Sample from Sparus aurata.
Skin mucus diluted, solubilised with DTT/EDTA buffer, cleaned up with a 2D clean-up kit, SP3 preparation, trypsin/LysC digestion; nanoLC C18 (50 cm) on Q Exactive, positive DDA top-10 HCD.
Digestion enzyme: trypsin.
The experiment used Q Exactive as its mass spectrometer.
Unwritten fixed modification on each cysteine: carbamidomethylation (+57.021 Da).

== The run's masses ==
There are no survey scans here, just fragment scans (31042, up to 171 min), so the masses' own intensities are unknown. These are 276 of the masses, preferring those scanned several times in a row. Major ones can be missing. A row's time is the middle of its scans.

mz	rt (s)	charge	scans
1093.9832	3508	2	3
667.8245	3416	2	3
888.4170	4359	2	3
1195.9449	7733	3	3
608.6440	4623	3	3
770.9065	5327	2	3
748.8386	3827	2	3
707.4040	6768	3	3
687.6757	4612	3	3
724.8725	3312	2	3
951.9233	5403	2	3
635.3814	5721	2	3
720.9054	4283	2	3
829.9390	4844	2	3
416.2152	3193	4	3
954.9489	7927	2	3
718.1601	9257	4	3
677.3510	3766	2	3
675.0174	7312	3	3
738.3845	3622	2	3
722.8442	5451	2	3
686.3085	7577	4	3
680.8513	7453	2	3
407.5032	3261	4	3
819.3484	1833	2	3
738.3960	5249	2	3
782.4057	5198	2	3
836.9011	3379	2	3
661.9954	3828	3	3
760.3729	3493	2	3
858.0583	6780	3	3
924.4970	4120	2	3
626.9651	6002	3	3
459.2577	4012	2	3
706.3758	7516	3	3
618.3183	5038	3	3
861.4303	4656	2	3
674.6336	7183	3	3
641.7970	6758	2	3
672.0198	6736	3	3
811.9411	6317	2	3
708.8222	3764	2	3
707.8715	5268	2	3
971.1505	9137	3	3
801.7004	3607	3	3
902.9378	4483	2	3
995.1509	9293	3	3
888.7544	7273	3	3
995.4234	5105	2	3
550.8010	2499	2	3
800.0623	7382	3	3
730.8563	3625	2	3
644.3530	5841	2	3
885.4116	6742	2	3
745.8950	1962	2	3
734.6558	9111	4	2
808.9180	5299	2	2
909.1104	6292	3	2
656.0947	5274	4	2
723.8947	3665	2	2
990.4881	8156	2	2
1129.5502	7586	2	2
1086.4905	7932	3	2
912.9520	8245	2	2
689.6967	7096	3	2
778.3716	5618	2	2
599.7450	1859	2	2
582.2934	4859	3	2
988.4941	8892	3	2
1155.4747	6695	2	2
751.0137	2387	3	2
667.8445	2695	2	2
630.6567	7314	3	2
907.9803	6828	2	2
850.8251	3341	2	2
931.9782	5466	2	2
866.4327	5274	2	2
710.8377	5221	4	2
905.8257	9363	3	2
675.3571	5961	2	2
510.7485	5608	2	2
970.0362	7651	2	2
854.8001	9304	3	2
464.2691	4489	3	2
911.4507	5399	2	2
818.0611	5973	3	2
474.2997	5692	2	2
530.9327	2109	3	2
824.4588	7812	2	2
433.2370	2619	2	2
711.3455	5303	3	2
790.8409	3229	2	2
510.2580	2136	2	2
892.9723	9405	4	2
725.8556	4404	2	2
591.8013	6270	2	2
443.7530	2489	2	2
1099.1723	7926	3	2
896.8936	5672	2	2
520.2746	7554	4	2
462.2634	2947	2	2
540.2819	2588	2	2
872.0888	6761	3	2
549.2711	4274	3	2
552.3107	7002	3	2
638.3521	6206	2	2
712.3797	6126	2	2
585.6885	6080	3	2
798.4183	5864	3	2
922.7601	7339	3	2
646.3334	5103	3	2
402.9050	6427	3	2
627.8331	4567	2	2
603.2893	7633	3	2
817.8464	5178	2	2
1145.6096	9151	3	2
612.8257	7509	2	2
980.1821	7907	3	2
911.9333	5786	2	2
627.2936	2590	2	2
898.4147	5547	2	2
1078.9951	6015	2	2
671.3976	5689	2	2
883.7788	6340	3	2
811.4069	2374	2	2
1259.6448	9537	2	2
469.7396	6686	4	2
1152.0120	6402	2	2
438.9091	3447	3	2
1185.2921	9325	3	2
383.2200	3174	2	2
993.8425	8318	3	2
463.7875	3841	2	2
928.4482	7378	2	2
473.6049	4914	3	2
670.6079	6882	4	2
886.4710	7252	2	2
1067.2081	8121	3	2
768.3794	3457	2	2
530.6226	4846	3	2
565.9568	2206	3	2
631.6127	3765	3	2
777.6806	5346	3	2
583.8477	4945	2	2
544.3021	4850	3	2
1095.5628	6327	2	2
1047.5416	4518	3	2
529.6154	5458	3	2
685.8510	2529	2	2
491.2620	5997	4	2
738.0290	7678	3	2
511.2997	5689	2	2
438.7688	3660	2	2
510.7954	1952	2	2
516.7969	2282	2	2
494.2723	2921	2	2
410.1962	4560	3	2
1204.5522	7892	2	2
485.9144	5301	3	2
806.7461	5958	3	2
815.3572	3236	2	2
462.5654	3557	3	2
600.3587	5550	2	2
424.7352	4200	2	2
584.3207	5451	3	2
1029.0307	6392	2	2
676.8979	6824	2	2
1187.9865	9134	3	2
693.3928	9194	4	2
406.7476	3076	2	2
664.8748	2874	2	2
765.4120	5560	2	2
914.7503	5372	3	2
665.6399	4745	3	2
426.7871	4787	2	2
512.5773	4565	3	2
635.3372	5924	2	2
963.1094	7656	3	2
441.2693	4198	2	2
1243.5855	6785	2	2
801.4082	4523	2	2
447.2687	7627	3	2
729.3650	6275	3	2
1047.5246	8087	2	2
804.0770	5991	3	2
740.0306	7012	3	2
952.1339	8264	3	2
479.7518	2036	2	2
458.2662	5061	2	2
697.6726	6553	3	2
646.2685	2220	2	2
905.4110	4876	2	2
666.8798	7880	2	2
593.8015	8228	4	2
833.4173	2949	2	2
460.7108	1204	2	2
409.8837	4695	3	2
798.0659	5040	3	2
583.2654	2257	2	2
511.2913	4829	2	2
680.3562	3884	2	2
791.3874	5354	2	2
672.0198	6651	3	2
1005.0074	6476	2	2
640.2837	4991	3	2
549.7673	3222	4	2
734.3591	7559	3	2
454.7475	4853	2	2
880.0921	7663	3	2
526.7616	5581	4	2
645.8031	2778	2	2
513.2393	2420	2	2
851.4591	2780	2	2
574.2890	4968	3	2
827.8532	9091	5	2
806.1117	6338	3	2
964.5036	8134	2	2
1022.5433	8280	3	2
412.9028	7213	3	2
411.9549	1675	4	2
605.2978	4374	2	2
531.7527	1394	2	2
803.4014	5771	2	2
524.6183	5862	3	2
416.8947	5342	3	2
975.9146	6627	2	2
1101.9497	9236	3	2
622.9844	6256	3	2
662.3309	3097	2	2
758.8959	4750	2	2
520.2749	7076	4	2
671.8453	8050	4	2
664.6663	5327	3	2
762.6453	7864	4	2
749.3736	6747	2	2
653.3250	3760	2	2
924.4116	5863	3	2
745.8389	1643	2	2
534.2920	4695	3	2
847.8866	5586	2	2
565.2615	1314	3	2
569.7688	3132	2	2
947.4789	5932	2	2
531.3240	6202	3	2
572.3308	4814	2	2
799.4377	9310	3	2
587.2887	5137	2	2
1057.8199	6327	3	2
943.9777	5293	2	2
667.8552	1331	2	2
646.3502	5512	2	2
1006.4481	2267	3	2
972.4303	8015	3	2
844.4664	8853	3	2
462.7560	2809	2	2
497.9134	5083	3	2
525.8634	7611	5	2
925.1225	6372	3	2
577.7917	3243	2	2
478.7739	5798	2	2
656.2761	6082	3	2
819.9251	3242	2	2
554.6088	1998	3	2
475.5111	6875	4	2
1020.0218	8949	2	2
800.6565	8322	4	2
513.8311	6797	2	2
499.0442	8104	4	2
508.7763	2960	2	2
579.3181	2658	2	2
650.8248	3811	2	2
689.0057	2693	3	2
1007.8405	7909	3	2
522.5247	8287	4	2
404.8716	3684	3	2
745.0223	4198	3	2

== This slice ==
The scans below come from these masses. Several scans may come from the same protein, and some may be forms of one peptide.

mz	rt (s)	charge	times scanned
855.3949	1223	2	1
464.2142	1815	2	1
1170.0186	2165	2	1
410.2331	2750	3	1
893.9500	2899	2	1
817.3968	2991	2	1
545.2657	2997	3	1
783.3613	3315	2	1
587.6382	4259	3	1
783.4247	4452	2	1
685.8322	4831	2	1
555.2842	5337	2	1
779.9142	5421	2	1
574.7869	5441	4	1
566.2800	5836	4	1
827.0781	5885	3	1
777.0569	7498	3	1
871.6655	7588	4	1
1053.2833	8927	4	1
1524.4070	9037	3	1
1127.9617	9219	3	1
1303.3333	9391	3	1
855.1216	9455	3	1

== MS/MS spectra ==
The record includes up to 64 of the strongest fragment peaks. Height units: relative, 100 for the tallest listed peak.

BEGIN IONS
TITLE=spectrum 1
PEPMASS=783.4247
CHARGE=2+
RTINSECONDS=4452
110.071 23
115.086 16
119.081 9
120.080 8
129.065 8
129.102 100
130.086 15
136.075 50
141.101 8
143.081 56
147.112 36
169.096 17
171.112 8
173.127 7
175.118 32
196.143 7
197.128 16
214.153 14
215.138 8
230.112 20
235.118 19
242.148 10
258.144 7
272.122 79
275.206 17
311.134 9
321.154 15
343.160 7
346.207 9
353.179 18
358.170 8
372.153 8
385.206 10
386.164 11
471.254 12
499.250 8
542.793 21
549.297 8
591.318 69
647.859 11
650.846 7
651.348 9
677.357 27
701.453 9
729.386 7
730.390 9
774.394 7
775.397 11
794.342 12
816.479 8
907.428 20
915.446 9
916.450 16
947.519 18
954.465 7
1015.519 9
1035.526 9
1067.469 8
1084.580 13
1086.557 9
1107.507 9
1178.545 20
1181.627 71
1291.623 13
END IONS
Rank 1: AAELPHMDIEALKK
Match confidence: very high
From: Ribosomal protein (RPL10A, A0A671YH18)
Assignments:
mz,ion
129.102,y(1)-H2O
272.122,b(3)
1181.627,y(10)
591.318,y(10)++
143.081,b(2)
147.112,y(1)
110.071,Imm-H
542.793,y(9)++
1178.545,b(11)
235.118,int. PH
947.519,y(8)
275.206,y(2)
115.086,a(2)
130.086,y(1)-NH3
1291.623,b(12)
1084.580,y(9)
647.859,y(11)++
385.206,b(4)
1107.507,b(10)
701.453,y(6)
816.479,y(7)

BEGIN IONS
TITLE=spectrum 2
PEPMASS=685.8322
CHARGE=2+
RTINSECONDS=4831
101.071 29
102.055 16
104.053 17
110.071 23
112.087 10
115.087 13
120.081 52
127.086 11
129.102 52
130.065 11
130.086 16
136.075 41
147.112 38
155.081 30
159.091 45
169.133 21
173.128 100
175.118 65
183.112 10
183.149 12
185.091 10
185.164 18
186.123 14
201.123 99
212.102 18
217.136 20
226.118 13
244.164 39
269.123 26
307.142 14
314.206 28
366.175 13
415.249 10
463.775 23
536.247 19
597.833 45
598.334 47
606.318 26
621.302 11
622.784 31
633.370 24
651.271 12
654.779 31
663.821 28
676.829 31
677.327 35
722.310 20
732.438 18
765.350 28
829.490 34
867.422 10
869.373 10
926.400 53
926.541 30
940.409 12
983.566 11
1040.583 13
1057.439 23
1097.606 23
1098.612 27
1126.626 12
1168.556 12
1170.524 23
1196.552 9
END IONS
Rank 1: TVLMGFADTQCK
Match confidence: high
From: Glyoxalase domain-containing protein 4 (GLOD4, A0A671TI13)
Assignments:
mz,ion
173.128,a(2)
201.123,b(2)
926.400,y(8)
129.102,y(1)-H2O
120.081,Imm-F
147.112,y(1)
101.071,Imm-Q
314.206,b(3)
1170.524,y(10)
1057.439,y(9)
722.310,y(6)
536.247,y(4)
104.053,Imm-M
130.086,y(1)-NH3
307.142,y(2)
651.271,y(5)
869.373,y(7)
183.112,b(2)-H2O

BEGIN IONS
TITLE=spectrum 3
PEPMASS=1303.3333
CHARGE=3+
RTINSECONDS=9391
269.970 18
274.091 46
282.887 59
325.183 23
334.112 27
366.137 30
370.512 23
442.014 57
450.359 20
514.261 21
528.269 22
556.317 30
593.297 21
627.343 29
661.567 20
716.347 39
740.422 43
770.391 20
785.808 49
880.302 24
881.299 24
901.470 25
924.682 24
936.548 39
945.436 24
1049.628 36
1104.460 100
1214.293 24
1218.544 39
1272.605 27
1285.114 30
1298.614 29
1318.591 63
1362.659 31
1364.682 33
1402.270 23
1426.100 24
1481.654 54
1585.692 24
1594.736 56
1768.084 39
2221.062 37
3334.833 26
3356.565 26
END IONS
Rank 1: unassigned
Part of the spectrum fits: SVNNVLLLTIMNPIYPITTDVLYTICNNCGPVQR (3+, m/z 1302.67): b(5) 514.261, y(5) 556.317, b(6) 627.343, y(6) 716.347, y(11) 1318.591, y(12) 1481.654, y(19) 2221.062

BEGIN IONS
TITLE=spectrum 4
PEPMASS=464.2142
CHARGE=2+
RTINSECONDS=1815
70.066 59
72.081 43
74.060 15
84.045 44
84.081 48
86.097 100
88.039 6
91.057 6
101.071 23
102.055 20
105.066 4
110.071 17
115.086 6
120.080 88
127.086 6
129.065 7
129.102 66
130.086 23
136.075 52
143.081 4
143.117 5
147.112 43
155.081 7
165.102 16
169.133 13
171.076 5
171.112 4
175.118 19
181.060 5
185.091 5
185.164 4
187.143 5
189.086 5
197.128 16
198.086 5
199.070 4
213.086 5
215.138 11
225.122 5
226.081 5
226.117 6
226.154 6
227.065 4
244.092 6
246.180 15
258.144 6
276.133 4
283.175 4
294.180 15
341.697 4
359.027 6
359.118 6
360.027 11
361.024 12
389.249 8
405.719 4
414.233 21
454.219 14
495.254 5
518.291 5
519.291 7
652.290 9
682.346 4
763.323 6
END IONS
Rank 1: FQDQDFK
Match confidence: high
From: Calpain 12 (capn12, A0A671VZW4)
Assignments:
mz,ion
120.080,Imm-F
129.102,y(1)-H2O
84.081,Imm-K-NH3
84.045,Imm-Q-NH3
147.112,y(1)
130.086,y(1)-NH3
101.071,Imm-Q
294.180,y(2)
652.290,y(5)
88.039,Imm-D
763.323,y(6)-NH3
276.133,b(2)

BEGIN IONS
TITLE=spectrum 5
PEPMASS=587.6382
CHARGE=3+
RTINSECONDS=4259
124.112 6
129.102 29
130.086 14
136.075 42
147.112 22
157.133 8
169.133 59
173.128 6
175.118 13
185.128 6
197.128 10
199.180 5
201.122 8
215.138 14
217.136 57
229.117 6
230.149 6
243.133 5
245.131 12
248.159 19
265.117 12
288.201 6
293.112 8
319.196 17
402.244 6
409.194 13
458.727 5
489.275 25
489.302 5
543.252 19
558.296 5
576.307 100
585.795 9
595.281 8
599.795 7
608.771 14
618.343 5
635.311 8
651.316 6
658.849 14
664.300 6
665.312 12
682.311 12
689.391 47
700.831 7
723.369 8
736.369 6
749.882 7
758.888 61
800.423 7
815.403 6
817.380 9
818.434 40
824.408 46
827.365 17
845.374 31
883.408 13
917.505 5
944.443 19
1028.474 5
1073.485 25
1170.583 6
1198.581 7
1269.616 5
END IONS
Rank 1: IMAEIREHYEGIATK
Match confidence: very high
From: Keratin, type I cytoskeletal 13-like (LOC115575999, A0A671WCZ8) (or a close relative)
Assignments:
mz,ion
758.888,y(13)++
217.136,a(2)
824.408,y(14)++
136.075,Imm-Y
129.102,y(1)-H2O
147.112,y(1)
248.159,y(2)
319.196,y(3)
658.849,y(11)++
130.086,y(1)-NH3
245.131,b(2)
665.312,b(11)++
723.369,y(12)++
749.882,y(13)-H2O++
230.149,y(2)-H2O
815.403,y(14)-H2O++
618.343,y(6)
489.302,y(5)
558.296,b(5)
Likely co-fragmented peptide: LASAHDSYVEISSNLR (3+, m/z 587.96): y(1) 175.118, b(2) 185.128, y(2) 288.201, y(3) 402.244, y(4) 489.275, y(5) 576.307, b(6) 595.281, b(7) 682.311, y(6) 689.391, y(7) 818.434, b(8) 845.374, y(8) 917.505, b(9) 944.443, b(10) 1073.485

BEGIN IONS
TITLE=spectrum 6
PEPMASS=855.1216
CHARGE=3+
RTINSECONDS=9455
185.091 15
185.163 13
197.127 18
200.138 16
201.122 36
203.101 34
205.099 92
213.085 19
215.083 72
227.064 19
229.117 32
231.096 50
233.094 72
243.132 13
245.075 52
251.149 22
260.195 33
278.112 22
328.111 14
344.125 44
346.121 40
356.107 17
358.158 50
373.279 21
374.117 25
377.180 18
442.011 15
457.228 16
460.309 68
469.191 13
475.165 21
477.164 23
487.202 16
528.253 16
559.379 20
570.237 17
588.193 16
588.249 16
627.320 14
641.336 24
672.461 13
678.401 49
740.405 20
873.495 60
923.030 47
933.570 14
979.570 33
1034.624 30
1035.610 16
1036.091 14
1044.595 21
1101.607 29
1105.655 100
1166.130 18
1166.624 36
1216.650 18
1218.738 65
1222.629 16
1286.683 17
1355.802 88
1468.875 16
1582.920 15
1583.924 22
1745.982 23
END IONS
Rank 1: MTEDELVYNIHLATNFLVSLLK
Match confidence: very high
From: Ribosomal protein (RPL10A, A0A671YH18)
Assignments:
mz,ion
1105.655,y(10)
205.099,a(2)
1355.802,y(12)
215.083,b(2)-H2O
233.094,b(2)
460.309,y(4)
1218.738,y(11)
873.495,y(15)++
245.075,int. ED
231.096,int. TE
358.158,int. DEL
678.401,y(12)++
923.030,y(16)++
344.125,b(3)-H2O
346.121,int. TED
1166.624,y(20)++ isotope
201.122,int. SL
203.101,int. TE-CO
979.570,y(17)++
260.195,y(2)
1034.624,y(9)
1101.607,y(19)++
374.117,int. EDE
477.164,b(4)
1745.982,y(15)
1583.924,y(14) isotope
278.112,int. YN
251.149,int. IH
475.165,int. TEDE
373.279,y(3)
559.379,y(5)
227.064,int. ED-H2O
213.085,int. TE-H2O
1166.130,y(20)++
1216.650,y(21)++
377.180,int. VYN
356.107,int. EDE-H2O
588.193,b(5)-H2O
528.253,int. YNIH
457.228,int. DELV
1468.875,y(13)
487.202,int. EDEL
1582.920,y(14)
328.111,int. TED-H2O
933.570,y(8)
243.132,int. EL
672.461,y(6)

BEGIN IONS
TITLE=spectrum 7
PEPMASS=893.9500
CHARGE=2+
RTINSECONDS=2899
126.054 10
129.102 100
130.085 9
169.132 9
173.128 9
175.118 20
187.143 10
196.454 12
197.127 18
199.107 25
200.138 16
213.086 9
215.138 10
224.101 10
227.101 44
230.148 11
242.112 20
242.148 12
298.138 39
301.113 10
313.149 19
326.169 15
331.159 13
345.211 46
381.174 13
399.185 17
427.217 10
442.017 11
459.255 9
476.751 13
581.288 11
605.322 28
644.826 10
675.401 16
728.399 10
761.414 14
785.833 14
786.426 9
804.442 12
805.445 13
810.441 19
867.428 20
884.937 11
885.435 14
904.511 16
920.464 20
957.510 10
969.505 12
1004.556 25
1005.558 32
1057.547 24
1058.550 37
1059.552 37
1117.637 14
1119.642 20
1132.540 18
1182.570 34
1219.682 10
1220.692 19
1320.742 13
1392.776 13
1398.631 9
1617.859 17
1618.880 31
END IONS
Rank 1: LQQERPDLSDSELTR
Match confidence: very high
From: Upstream binding transcription factor (ubtf, A0A671YQW0)
Assignments:
mz,ion
1182.570,b(10)
605.322,y(5)
920.464,y(8)
175.118,y(1)
867.428,b(7)
1132.540,y(10)
885.435,precursor-NH3++
242.148,b(2)
884.937,precursor-H2O++
644.826,y(11)++
1398.631,b(12)

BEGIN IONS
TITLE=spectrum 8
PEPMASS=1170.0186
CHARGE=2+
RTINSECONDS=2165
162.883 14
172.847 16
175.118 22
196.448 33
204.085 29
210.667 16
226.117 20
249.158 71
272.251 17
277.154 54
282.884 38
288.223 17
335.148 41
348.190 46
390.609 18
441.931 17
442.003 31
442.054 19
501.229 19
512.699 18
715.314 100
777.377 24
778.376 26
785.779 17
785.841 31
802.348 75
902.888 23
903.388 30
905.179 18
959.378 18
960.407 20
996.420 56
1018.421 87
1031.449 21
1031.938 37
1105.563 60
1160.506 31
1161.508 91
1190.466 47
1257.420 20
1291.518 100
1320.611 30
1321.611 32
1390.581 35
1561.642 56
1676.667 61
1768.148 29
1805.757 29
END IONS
Rank 1: YIAADKDGNVTGDSESPGPECR via the M+1 peak
Match confidence: very high
From: Fascin (FSCN1, A0A671WDE7)
Assignments:
mz,ion
1291.518,y(12)
715.314,y(6)
1018.421,y(9)
802.348,y(7)
249.158,a(2)
1676.667,y(16)
1561.642,y(15)
277.154,b(2)
1190.466,y(11)
348.190,b(3)
335.148,y(2)
1390.581,y(13)
1321.611,b(13) isotope
1160.506,precursor-H2O++
903.388,y(17)++ isotope
1320.611,b(13)
778.376,b(7) isotope
777.377,b(7)
902.888,y(17)++
175.118,y(1)
1031.449,y(20)++
960.407,y(18)++

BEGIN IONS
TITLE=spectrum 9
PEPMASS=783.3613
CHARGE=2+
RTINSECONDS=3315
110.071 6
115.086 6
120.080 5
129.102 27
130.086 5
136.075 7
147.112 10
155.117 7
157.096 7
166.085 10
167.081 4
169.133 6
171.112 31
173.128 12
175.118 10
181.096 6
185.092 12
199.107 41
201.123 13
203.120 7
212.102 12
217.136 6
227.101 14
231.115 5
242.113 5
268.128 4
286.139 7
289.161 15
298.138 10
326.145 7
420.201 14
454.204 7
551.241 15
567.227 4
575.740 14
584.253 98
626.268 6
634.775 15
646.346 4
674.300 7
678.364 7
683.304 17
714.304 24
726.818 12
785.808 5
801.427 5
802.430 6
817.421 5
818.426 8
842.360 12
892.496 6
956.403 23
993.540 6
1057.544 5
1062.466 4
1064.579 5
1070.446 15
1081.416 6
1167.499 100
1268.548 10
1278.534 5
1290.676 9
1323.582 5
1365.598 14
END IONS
Rank 1: ISPTPNNQYMMGGR
Match confidence: very high
From: Ras GTPase-activating protein 1 (RASA1, A0A671YGU1)
Assignments:
mz,ion
1167.499,y(10)
584.253,y(10)++
199.107,int. PT
171.112,int. PT-CO
714.304,y(6)
956.403,y(8)
683.304,y(12)++
289.161,y(3)
551.241,y(5)
1070.446,y(9)
634.775,y(11)++
575.740,y(10)-NH3++
1365.598,y(12)
420.201,y(4)
201.123,b(2)
173.128,a(2)
726.818,y(13)++
842.360,y(7)
185.092,int. SP
212.102,int. PN
175.118,y(1)
1268.548,y(11)
326.145,int. PNN
674.300,y(12)-H2O++
157.096,int. SP-CO
286.139,int. SPT
454.204,int. PNNQ
136.075,Imm-Y
181.096,int. PT-H2O
626.268,y(11)-NH3++
167.081,int. SP-H2O
268.128,int. SPT-H2O

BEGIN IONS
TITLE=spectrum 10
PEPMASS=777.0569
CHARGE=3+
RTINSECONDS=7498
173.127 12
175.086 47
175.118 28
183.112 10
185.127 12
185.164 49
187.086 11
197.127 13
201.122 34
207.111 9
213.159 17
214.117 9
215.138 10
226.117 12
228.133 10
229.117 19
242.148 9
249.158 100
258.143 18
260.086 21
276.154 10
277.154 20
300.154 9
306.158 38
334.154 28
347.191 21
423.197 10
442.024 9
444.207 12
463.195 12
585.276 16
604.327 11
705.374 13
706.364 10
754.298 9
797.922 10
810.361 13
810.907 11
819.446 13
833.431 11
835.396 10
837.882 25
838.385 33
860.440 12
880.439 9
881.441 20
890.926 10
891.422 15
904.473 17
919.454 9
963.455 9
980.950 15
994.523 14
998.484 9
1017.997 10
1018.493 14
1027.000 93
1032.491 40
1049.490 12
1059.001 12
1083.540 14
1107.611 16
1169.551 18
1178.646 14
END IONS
Rank 1: YLGGTEDRIICFAQTASVAEK
Match confidence: very high
From: Fascin (FSCN1, A0A671WDE7)
Assignments:
mz,ion
249.158,a(2)
1027.000,y(19)++
347.191,y(3)
277.154,b(2)
258.143,y(2)-H2O
904.473,y(9)
1018.493,b(19)-H2O++
1083.540,y(20)++
705.374,y(7)
604.327,y(6)
833.431,y(8)
1017.997,y(19)-H2O++
276.154,y(2)
228.133,int. LGG
998.484,y(18)++
919.454,y(16)++
300.154,int. VAE

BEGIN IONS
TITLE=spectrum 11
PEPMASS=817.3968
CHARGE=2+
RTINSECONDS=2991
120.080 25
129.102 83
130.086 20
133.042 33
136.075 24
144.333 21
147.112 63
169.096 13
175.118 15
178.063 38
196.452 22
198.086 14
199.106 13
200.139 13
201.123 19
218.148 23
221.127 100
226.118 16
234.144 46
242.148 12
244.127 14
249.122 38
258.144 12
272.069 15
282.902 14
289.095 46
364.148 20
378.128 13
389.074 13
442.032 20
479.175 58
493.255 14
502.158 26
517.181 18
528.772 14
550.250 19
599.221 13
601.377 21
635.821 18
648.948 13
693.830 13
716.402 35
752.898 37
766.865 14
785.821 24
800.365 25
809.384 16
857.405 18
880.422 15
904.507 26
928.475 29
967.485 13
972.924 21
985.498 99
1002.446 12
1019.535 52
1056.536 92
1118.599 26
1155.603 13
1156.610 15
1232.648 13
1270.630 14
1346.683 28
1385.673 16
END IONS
Rank 1: TFDDVAGPDDRLNAK
Match confidence: very high
From: Calpain 12 (capn12, A0A671VZW4)
Assignments:
mz,ion
221.127,a(2)
985.498,y(9)
1056.536,y(10)
129.102,y(1)-H2O
147.112,y(1)
479.175,b(4)
249.122,b(2)
716.402,y(6)
928.475,y(8)
120.080,Imm-F
218.148,y(2)
601.377,y(5)
364.148,b(3)
130.086,y(1)-NH3
201.123,y(2)-NH3
635.821,y(12)++
226.118,int. AGP
1156.610,y(11) isotope
493.255,y(9)++
528.772,y(10)++
766.865,y(14)++
1270.630,y(12)
200.139,y(2)-H2O
1155.603,y(11)
378.128,int. FDD
967.485,y(9)-H2O

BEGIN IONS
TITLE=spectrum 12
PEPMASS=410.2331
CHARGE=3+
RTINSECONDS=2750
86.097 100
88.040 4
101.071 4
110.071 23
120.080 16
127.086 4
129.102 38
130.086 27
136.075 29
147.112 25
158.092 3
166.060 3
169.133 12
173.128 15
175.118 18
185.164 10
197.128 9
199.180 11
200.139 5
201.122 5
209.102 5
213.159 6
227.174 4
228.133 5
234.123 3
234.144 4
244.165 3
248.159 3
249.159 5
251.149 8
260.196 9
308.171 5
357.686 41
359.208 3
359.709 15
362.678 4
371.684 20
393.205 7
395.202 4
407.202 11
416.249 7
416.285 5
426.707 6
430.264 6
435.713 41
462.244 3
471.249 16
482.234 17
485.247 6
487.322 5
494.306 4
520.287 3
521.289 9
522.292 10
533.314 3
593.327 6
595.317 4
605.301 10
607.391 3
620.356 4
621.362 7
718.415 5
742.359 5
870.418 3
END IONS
Rank 1: YLRGDHAGVLK
Match confidence: very high
From: Fascin (FSCN1, A0A671WDE7)
Assignments:
mz,ion
86.097,Imm-L/I
435.713,b(8)++
129.102,y(1)-H2O
136.075,Imm-Y
130.086,y(1)-NH3
147.112,y(1)
110.071,Imm-H
371.684,b(6)++
407.202,b(7)++
605.301,b(5)
185.164,int. VL-CO
260.196,y(2)
485.247,b(9)++
213.159,int. VL
426.707,b(8)-H2O++
228.133,int. AGV
487.322,y(5)
416.285,y(4)
249.159,a(2)
209.102,int. HA
742.359,b(6)
362.678,b(6)-H2O++
88.040,Imm-D
244.165,y(5)++
533.314,y(10)++
870.418,b(8)

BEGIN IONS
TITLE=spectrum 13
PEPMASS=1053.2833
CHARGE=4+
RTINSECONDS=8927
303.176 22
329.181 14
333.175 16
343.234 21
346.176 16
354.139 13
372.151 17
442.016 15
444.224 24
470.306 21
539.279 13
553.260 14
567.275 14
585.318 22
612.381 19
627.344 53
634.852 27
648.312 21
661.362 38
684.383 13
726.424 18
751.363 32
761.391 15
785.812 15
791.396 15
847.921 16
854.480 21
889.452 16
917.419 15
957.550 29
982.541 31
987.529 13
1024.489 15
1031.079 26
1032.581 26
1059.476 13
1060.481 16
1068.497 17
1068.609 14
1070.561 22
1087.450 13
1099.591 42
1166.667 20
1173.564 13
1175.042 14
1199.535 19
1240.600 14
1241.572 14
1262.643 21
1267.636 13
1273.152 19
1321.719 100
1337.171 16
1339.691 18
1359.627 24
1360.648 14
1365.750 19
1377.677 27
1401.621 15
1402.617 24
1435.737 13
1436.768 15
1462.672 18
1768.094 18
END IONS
Rank 1: QVTNLAPFAQVVVYTVMPSGETVADSQDYPIQLCLNNK
Match confidence: high
From: Alpha-2-macroglobulin-like (LOC115569121, A0A671ULM8)
Assignments:
mz,ion
627.344,b(6)
1099.591,y(9)
1377.677,y(11)
444.224,int. PFAQ
1070.561,b(10)
1262.643,y(10)
648.312,y(5)
1462.672,y(26)-H2O++
889.452,y(7)
761.391,y(6)
329.181,b(3)
1360.648,y(11)-NH3
1175.042,y(21)++
539.279,b(5)-NH3

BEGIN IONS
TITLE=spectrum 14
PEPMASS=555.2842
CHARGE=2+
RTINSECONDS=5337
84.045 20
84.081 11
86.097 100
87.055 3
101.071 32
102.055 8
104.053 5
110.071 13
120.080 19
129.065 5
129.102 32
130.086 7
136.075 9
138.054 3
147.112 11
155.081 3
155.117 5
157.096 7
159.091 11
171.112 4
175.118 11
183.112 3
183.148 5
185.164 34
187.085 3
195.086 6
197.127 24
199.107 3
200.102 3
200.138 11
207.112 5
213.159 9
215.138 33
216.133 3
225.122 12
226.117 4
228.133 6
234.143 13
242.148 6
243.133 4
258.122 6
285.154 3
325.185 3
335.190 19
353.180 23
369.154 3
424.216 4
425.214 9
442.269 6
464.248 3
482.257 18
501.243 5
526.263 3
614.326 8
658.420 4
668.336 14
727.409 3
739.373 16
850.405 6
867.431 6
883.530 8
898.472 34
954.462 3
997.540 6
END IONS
Rank 1: ELQAWFTSK
Match confidence: very high
From: Keratin, type I cytoskeletal 13-like (LOC115575999, A0A671WCZ8) (or a close relative)
Assignments:
mz,ion
86.097,Imm-L/I
215.138,a(2)
129.102,y(1)-H2O
101.071,Imm-Q
353.180,b(3)-H2O
84.045,Imm-E-H2O
335.190,y(3)
120.080,Imm-F
482.257,y(4)
739.373,y(6)
668.336,y(5)
234.143,y(2)
225.122,b(2)-H2O
84.081,Imm-K-NH3
147.112,y(1)
159.091,Imm-W
425.214,y(7)-H2O++
102.055,a(1)
130.086,y(1)-NH3
867.431,y(7)
242.148,int. LQ
258.122,int. AW
850.405,y(7)-NH3
243.133,b(2)
424.216,b(4)-H2O
464.248,y(4)-H2O
200.102,int. QA
216.133,y(2)-H2O

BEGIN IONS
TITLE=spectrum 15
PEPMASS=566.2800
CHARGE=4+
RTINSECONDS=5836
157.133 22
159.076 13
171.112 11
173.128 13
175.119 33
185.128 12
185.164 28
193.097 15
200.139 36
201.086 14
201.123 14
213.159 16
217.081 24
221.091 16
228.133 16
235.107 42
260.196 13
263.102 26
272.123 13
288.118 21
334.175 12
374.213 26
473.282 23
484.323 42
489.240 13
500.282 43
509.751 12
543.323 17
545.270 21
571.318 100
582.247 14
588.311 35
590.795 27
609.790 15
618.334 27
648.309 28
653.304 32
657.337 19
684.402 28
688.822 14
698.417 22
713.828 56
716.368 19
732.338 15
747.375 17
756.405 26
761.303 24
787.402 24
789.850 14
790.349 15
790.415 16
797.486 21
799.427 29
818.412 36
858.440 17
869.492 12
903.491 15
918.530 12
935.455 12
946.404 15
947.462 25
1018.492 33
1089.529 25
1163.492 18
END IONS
Rank 1: TRLEALDSASEAAEAEWREK
Match confidence: very high
From: Clathrin light chain (CLTB, A0A671URV8)
Assignments:
mz,ion
571.318,b(5)
500.282,b(4)
818.412,y(6)
1018.492,y(8)
653.304,y(11)++
799.427,b(7)
684.402,b(6)
618.334,y(4)
1089.529,y(9)
947.462,y(7)
545.270,y(9)++
288.118,int. ASE
543.323,a(5)
747.375,y(5)
790.349,y(14)++ isotope
732.338,y(13)++
609.790,y(10)++
688.822,y(12)++
789.850,y(14)++
272.123,int. EAA
509.751,y(8)++

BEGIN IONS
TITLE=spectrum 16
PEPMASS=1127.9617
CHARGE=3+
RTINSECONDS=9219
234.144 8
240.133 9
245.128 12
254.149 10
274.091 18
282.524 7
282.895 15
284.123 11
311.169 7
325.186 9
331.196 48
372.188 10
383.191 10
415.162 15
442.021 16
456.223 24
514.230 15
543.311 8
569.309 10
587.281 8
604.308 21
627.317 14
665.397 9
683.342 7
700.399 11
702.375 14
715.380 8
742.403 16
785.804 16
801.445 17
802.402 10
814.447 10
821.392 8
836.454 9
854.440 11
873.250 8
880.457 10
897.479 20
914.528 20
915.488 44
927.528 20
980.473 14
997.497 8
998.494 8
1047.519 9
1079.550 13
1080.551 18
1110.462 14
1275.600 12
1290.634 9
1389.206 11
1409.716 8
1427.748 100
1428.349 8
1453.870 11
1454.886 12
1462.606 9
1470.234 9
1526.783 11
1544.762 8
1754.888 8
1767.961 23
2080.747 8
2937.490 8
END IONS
Rank 1: QTFLNPTIPFAGTILGGLLPGEMVLVQGSVPSK
Match confidence: high
From: Galectin (LGALS8, A0A671U0P6)
Assignments:
mz,ion
1427.748,y(14)
331.196,y(3)
915.488,b(8)
1767.961,y(18)
604.308,b(5)
914.528,y(9)
897.479,b(8)-H2O
801.445,y(8)
415.162,int. PGEM
514.230,int. PGEMV
627.317,int. PGEMVL
702.375,y(7)
284.123,int. PGE
802.402,b(7)
372.188,int. VQGS
325.186,int. LNP
234.144,y(2)
587.281,b(5)-NH3
683.342,b(6)-H2O

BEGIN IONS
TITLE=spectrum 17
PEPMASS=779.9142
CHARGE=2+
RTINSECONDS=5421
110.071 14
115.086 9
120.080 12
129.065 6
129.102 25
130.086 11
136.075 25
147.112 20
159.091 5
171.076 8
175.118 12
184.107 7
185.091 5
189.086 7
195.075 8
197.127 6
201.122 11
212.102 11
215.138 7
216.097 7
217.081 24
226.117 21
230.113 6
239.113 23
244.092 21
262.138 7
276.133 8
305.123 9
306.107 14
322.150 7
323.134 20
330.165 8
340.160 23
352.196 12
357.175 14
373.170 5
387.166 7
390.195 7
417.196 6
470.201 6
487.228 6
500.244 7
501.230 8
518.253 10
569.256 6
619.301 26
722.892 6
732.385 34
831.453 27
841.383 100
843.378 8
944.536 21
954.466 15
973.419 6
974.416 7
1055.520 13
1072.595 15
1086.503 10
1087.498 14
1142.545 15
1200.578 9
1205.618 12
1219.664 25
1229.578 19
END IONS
Rank 1: NPQFQLVLTQQDK
Match confidence: very high
From: Calpain 12 (capn12, A0A671VZW4)
Assignments:
mz,ion
732.385,y(6)
831.453,y(7)
619.301,y(5)
129.102,y(1)-H2O
1219.664,y(10)
340.160,b(3)
944.536,y(8)
147.112,y(1)
323.134,b(3)-NH3
1072.595,y(9)
120.080,Imm-F
212.102,b(2)
130.086,y(1)-NH3
518.253,y(4)
195.075,b(2)-NH3
501.230,y(4)-NH3
184.107,a(2)
390.195,y(3)
262.138,y(2)
322.150,b(3)-H2O
500.244,y(4)-H2O
722.892,y(12)++
487.228,b(4)
470.201,b(4)-NH3
373.170,y(3)-NH3
Likely co-fragmented peptide: TDLSSTLPSMTYSR (2+, m/z 779.87): y(1) 175.118, b(2) 217.081, b(3) 330.165, b(4) 417.196, y(7) 841.383, y(8) 954.466, y(9) 1055.520, y(10) 1142.545, y(11) 1229.578

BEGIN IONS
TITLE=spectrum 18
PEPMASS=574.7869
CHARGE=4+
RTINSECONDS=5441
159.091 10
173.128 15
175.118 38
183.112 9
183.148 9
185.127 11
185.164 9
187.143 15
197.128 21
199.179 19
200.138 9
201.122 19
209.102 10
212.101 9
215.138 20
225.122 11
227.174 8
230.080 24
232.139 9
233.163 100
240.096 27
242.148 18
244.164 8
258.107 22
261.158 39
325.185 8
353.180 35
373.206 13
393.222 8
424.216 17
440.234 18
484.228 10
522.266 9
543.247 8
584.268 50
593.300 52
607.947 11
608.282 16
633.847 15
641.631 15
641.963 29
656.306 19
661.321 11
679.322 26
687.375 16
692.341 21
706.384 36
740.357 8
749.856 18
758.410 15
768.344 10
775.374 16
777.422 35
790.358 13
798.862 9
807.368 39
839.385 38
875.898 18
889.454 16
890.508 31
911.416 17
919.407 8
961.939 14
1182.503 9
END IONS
Rank 1: FIITAHDDGRWSLQSEAHGR
Match confidence: very high
From: Fascin (FSCN1, A0A671WDE7)
Assignments:
mz,ion
233.163,a(2)
584.268,y(15)+++
261.158,b(2)
807.368,y(14)++
175.118,y(1)
641.963,y(17)+++ isotope
679.322,y(18)+++
692.341,y(12)++
656.306,y(6)
875.898,y(15)++
440.234,y(4)
749.856,y(13)++
911.416,y(16)++
608.282,y(16)+++ isotope
641.631,y(17)+++
961.939,y(17)++
607.947,y(16)+++
484.228,y(9)-NH3++
159.091,Imm-W
232.139,y(2)
798.862,y(14)-NH3++

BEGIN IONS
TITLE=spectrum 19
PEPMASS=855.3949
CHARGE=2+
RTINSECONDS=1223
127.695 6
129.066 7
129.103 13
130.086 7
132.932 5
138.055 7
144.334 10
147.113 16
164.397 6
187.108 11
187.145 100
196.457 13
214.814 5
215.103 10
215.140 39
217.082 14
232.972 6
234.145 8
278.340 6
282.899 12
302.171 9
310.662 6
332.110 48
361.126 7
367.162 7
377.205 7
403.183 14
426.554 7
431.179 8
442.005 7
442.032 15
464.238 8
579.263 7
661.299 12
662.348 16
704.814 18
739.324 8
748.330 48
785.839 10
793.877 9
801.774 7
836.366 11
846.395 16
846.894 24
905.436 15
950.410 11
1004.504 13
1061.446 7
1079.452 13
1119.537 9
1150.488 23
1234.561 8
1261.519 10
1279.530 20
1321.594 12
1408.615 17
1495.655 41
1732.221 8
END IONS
Rank 1: TLSSSDDVQDRETEK
Match confidence: very high
From: Exocyst complex component Sec8 (EXOC4, A0A671Z1S1)
Assignments:
mz,ion
187.145,a(2)
748.330,y(13)++
1495.655,y(13)
215.140,b(2)
846.894,precursor-H2O++ isotope
704.814,y(12)++
1408.615,y(12)
662.348,y(5)
846.395,precursor-H2O++
147.113,y(1)
905.436,y(7)
129.103,y(1)-H2O
1004.504,y(8)
661.299,y(11)++
1321.594,y(11)
187.108,int. DV-CO
215.103,int. DV
1119.537,y(9)
302.171,b(3)
1234.561,y(10)
739.324,y(13)-H2O++
130.086,y(1)-NH3
377.205,y(3)

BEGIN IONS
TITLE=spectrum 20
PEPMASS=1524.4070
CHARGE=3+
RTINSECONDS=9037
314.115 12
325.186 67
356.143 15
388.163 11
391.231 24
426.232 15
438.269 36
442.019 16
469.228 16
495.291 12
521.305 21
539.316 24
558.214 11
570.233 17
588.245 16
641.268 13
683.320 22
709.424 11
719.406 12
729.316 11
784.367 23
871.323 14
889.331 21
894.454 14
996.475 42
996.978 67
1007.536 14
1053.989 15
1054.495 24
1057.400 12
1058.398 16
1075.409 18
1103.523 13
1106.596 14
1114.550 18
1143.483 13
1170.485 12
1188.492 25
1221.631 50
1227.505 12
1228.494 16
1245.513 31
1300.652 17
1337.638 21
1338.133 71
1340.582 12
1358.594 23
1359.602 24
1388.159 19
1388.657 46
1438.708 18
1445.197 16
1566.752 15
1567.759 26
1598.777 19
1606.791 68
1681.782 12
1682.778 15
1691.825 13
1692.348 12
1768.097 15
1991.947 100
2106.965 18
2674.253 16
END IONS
Rank 1: none found

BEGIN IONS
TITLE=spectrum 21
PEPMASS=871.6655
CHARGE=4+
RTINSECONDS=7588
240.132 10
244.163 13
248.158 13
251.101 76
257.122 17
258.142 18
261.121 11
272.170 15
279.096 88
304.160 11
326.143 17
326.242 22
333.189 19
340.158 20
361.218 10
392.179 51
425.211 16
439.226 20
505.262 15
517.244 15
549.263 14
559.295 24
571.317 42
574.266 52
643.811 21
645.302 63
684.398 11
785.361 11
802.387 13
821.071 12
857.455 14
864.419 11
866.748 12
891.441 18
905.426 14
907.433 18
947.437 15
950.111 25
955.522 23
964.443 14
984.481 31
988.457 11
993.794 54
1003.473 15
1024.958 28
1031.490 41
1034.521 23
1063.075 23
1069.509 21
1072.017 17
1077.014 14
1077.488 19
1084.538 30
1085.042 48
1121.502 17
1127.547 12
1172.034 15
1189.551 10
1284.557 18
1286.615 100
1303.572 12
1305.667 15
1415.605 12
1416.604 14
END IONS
Rank 1: DYLLMEEEFIRNQEQMKPLEEKQEEER
Match confidence: high
From: 26S proteasome regulatory subunit 4 (PSMC1, A0A671VII5)
Assignments:
mz,ion
1286.615,y(10)
279.096,b(2)
251.101,a(2)
993.794,y(23)+++
392.179,b(3)
1031.490,y(24)+++
950.111,y(22)+++
643.811,y(10)++
947.437,y(7)
505.262,b(4)
517.244,int. EQMK
821.071,y(19)+++
304.160,y(2)

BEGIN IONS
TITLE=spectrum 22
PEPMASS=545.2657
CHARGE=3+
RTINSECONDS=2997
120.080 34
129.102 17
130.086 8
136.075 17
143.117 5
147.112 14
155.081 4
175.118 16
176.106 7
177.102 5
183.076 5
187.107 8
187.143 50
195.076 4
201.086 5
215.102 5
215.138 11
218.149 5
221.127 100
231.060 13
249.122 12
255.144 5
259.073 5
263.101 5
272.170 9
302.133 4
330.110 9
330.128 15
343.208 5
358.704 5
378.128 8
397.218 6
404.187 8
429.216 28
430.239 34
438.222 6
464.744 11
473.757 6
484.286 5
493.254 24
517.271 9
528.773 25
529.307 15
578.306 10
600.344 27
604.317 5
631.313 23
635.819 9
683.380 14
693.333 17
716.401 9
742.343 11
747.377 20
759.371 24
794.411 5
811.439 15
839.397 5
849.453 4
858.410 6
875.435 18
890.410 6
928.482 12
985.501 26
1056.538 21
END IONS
The same neutral mass as scan 11, in a different charge state and at about the same time. Recurring here: scan 11's y(2), y(6), y(8), y(9), y(9)++, y(10), y(10)++ and y(12)++.
Rank 1: TFDDVAGPDDRLNAK
Match confidence: very high
From: Calpain 12 (capn12, A0A671VZW4)
Assignments:
mz,ion
221.127,a(2)
120.080,Imm-F
985.501,y(9)
528.773,y(10)++
493.254,y(9)++
1056.538,y(10)
129.102,y(1)-H2O
693.333,y(13)++
330.128,int. DDV
147.112,y(1)
249.122,b(2)
928.482,y(8)
464.744,y(8)++
578.306,y(11)++
716.401,y(6)
635.819,y(12)++
130.086,y(1)-NH3
378.128,int. FDD
358.704,y(6)++
218.149,y(2)

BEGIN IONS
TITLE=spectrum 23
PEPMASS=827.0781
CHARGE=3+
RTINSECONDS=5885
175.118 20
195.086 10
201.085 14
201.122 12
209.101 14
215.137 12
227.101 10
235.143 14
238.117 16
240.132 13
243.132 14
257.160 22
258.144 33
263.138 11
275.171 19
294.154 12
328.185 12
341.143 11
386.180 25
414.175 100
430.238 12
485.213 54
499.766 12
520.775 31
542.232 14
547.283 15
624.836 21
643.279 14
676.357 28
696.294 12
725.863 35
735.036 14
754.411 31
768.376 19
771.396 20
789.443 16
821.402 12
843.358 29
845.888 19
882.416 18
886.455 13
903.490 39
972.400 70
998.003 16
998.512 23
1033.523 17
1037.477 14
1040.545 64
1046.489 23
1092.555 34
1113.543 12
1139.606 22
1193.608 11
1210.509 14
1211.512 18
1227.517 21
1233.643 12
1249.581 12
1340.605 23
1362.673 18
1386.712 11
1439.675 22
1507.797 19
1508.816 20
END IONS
Rank 1: [+42.0106]-AYHAGTAEEPSALVHNISSNIQK
Match confidence: very high
From: Syntaxin-7 (STX7, A0A671YGJ0)
Assignments:
mz,ion
414.175,b(3)
972.400,b(9)
1040.545,y(9)
485.213,b(4)
903.490,y(8)
258.144,y(2)-NH3
754.411,y(14)++
520.775,y(9)++
843.358,b(8)
676.357,y(6)
386.180,a(3)
1046.489,b(20)++
998.512,y(19)++ isotope
1340.605,b(13)
1439.675,b(14)
257.160,y(2)-H2O
1139.606,y(10)
1227.517,b(12)
275.171,y(2)
845.888,b(16)++
1507.797,y(14)
1033.523,y(20)++
789.443,y(7)
998.003,y(19)++
735.036,y(21)+++
643.279,b(6)
542.232,b(5)
201.085,int. AE
209.101,int. HA
1037.477,b(20)-H2O++
886.455,y(8)-NH3
821.402,precursor-NH3+++
201.122,int. IS
227.101,int. EP

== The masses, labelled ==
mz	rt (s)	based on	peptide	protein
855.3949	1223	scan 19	TLSSSDDVQDRETEK	EXOC4
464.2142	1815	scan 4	FQDQDFK	capn12
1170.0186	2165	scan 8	YIAADKDGNVTGDSESPGPECR via the M+1 peak	FSCN1
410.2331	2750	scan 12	YLRGDHAGVLK	FSCN1
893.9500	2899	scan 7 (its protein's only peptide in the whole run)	LQQERPDLSDSELTR	ubtf (rests on one peptide)
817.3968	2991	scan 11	TFDDVAGPDDRLNAK	capn12
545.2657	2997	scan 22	TFDDVAGPDDRLNAK	capn12
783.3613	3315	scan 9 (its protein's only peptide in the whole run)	ISPTPNNQYMMGGR	RASA1 (rests on one peptide)
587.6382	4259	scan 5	IMAEIREHYEGIATK	Keratin, type I cytoskeletal 13-like (A0A671WCZ8) (or a close relative)
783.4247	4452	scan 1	AAELPHMDIEALKK	RPL10A
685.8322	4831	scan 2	TVLMGFADTQCK	GLOD4
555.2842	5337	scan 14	ELQAWFTSK	Keratin, type I cytoskeletal 13-like (A0A671WCZ8) (or a close relative)
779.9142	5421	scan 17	NPQFQLVLTQQDK	capn12
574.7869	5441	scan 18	FIITAHDDGRWSLQSEAHGR	FSCN1
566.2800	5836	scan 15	TRLEALDSASEAAEAEWREK	CLTB
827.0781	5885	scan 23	[+42.0106]-AYHAGTAEEPSALVHNISSNIQK	STX7
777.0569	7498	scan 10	YLGGTEDRIICFAQTASVAEK	FSCN1
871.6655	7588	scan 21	DYLLMEEEFIRNQEQMKPLEEKQEEER	PSMC1
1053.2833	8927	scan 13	QVTNLAPFAQVVVYTVMPSGETVADSQDYPIQLCLNNK	Alpha-2-macroglobulin-like (A0A671ULM8)
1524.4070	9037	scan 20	unlabelled	-
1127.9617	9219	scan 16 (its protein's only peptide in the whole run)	QTFLNPTIPFAGTILGGLLPGEMVLVQGSVPSK	LGALS8 (rests on one peptide)
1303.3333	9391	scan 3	unlabelled	-
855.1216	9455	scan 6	MTEDELVYNIHLATNFLVSLLK	RPL10A

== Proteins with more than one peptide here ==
- Scans 1 and 6: 2 peptides of Ribosomal protein (RPL10A, A0A671YH18). These scans cover residues 78-91 and 173-194 of its 216 residues.
- Scans 4, 11, 17 and 22: 3 peptides of Calpain 12 (capn12, A0A671VZW4). These scans cover residues 28-34, 394-406 and 576-590 of its 733 residues.
- Scans 5 and 14: 2 peptides of Keratin, type I cytoskeletal 13-like (LOC115575999, A0A671WCZ8). These scans cover residues 267-281 and 285-293 of its 457 residues.
- Scans 8, 10, 12 and 18: 4 peptides of Fascin (FSCN1, A0A671WDE7). These scans cover residues 72-134 and 473-483 of its 497 residues.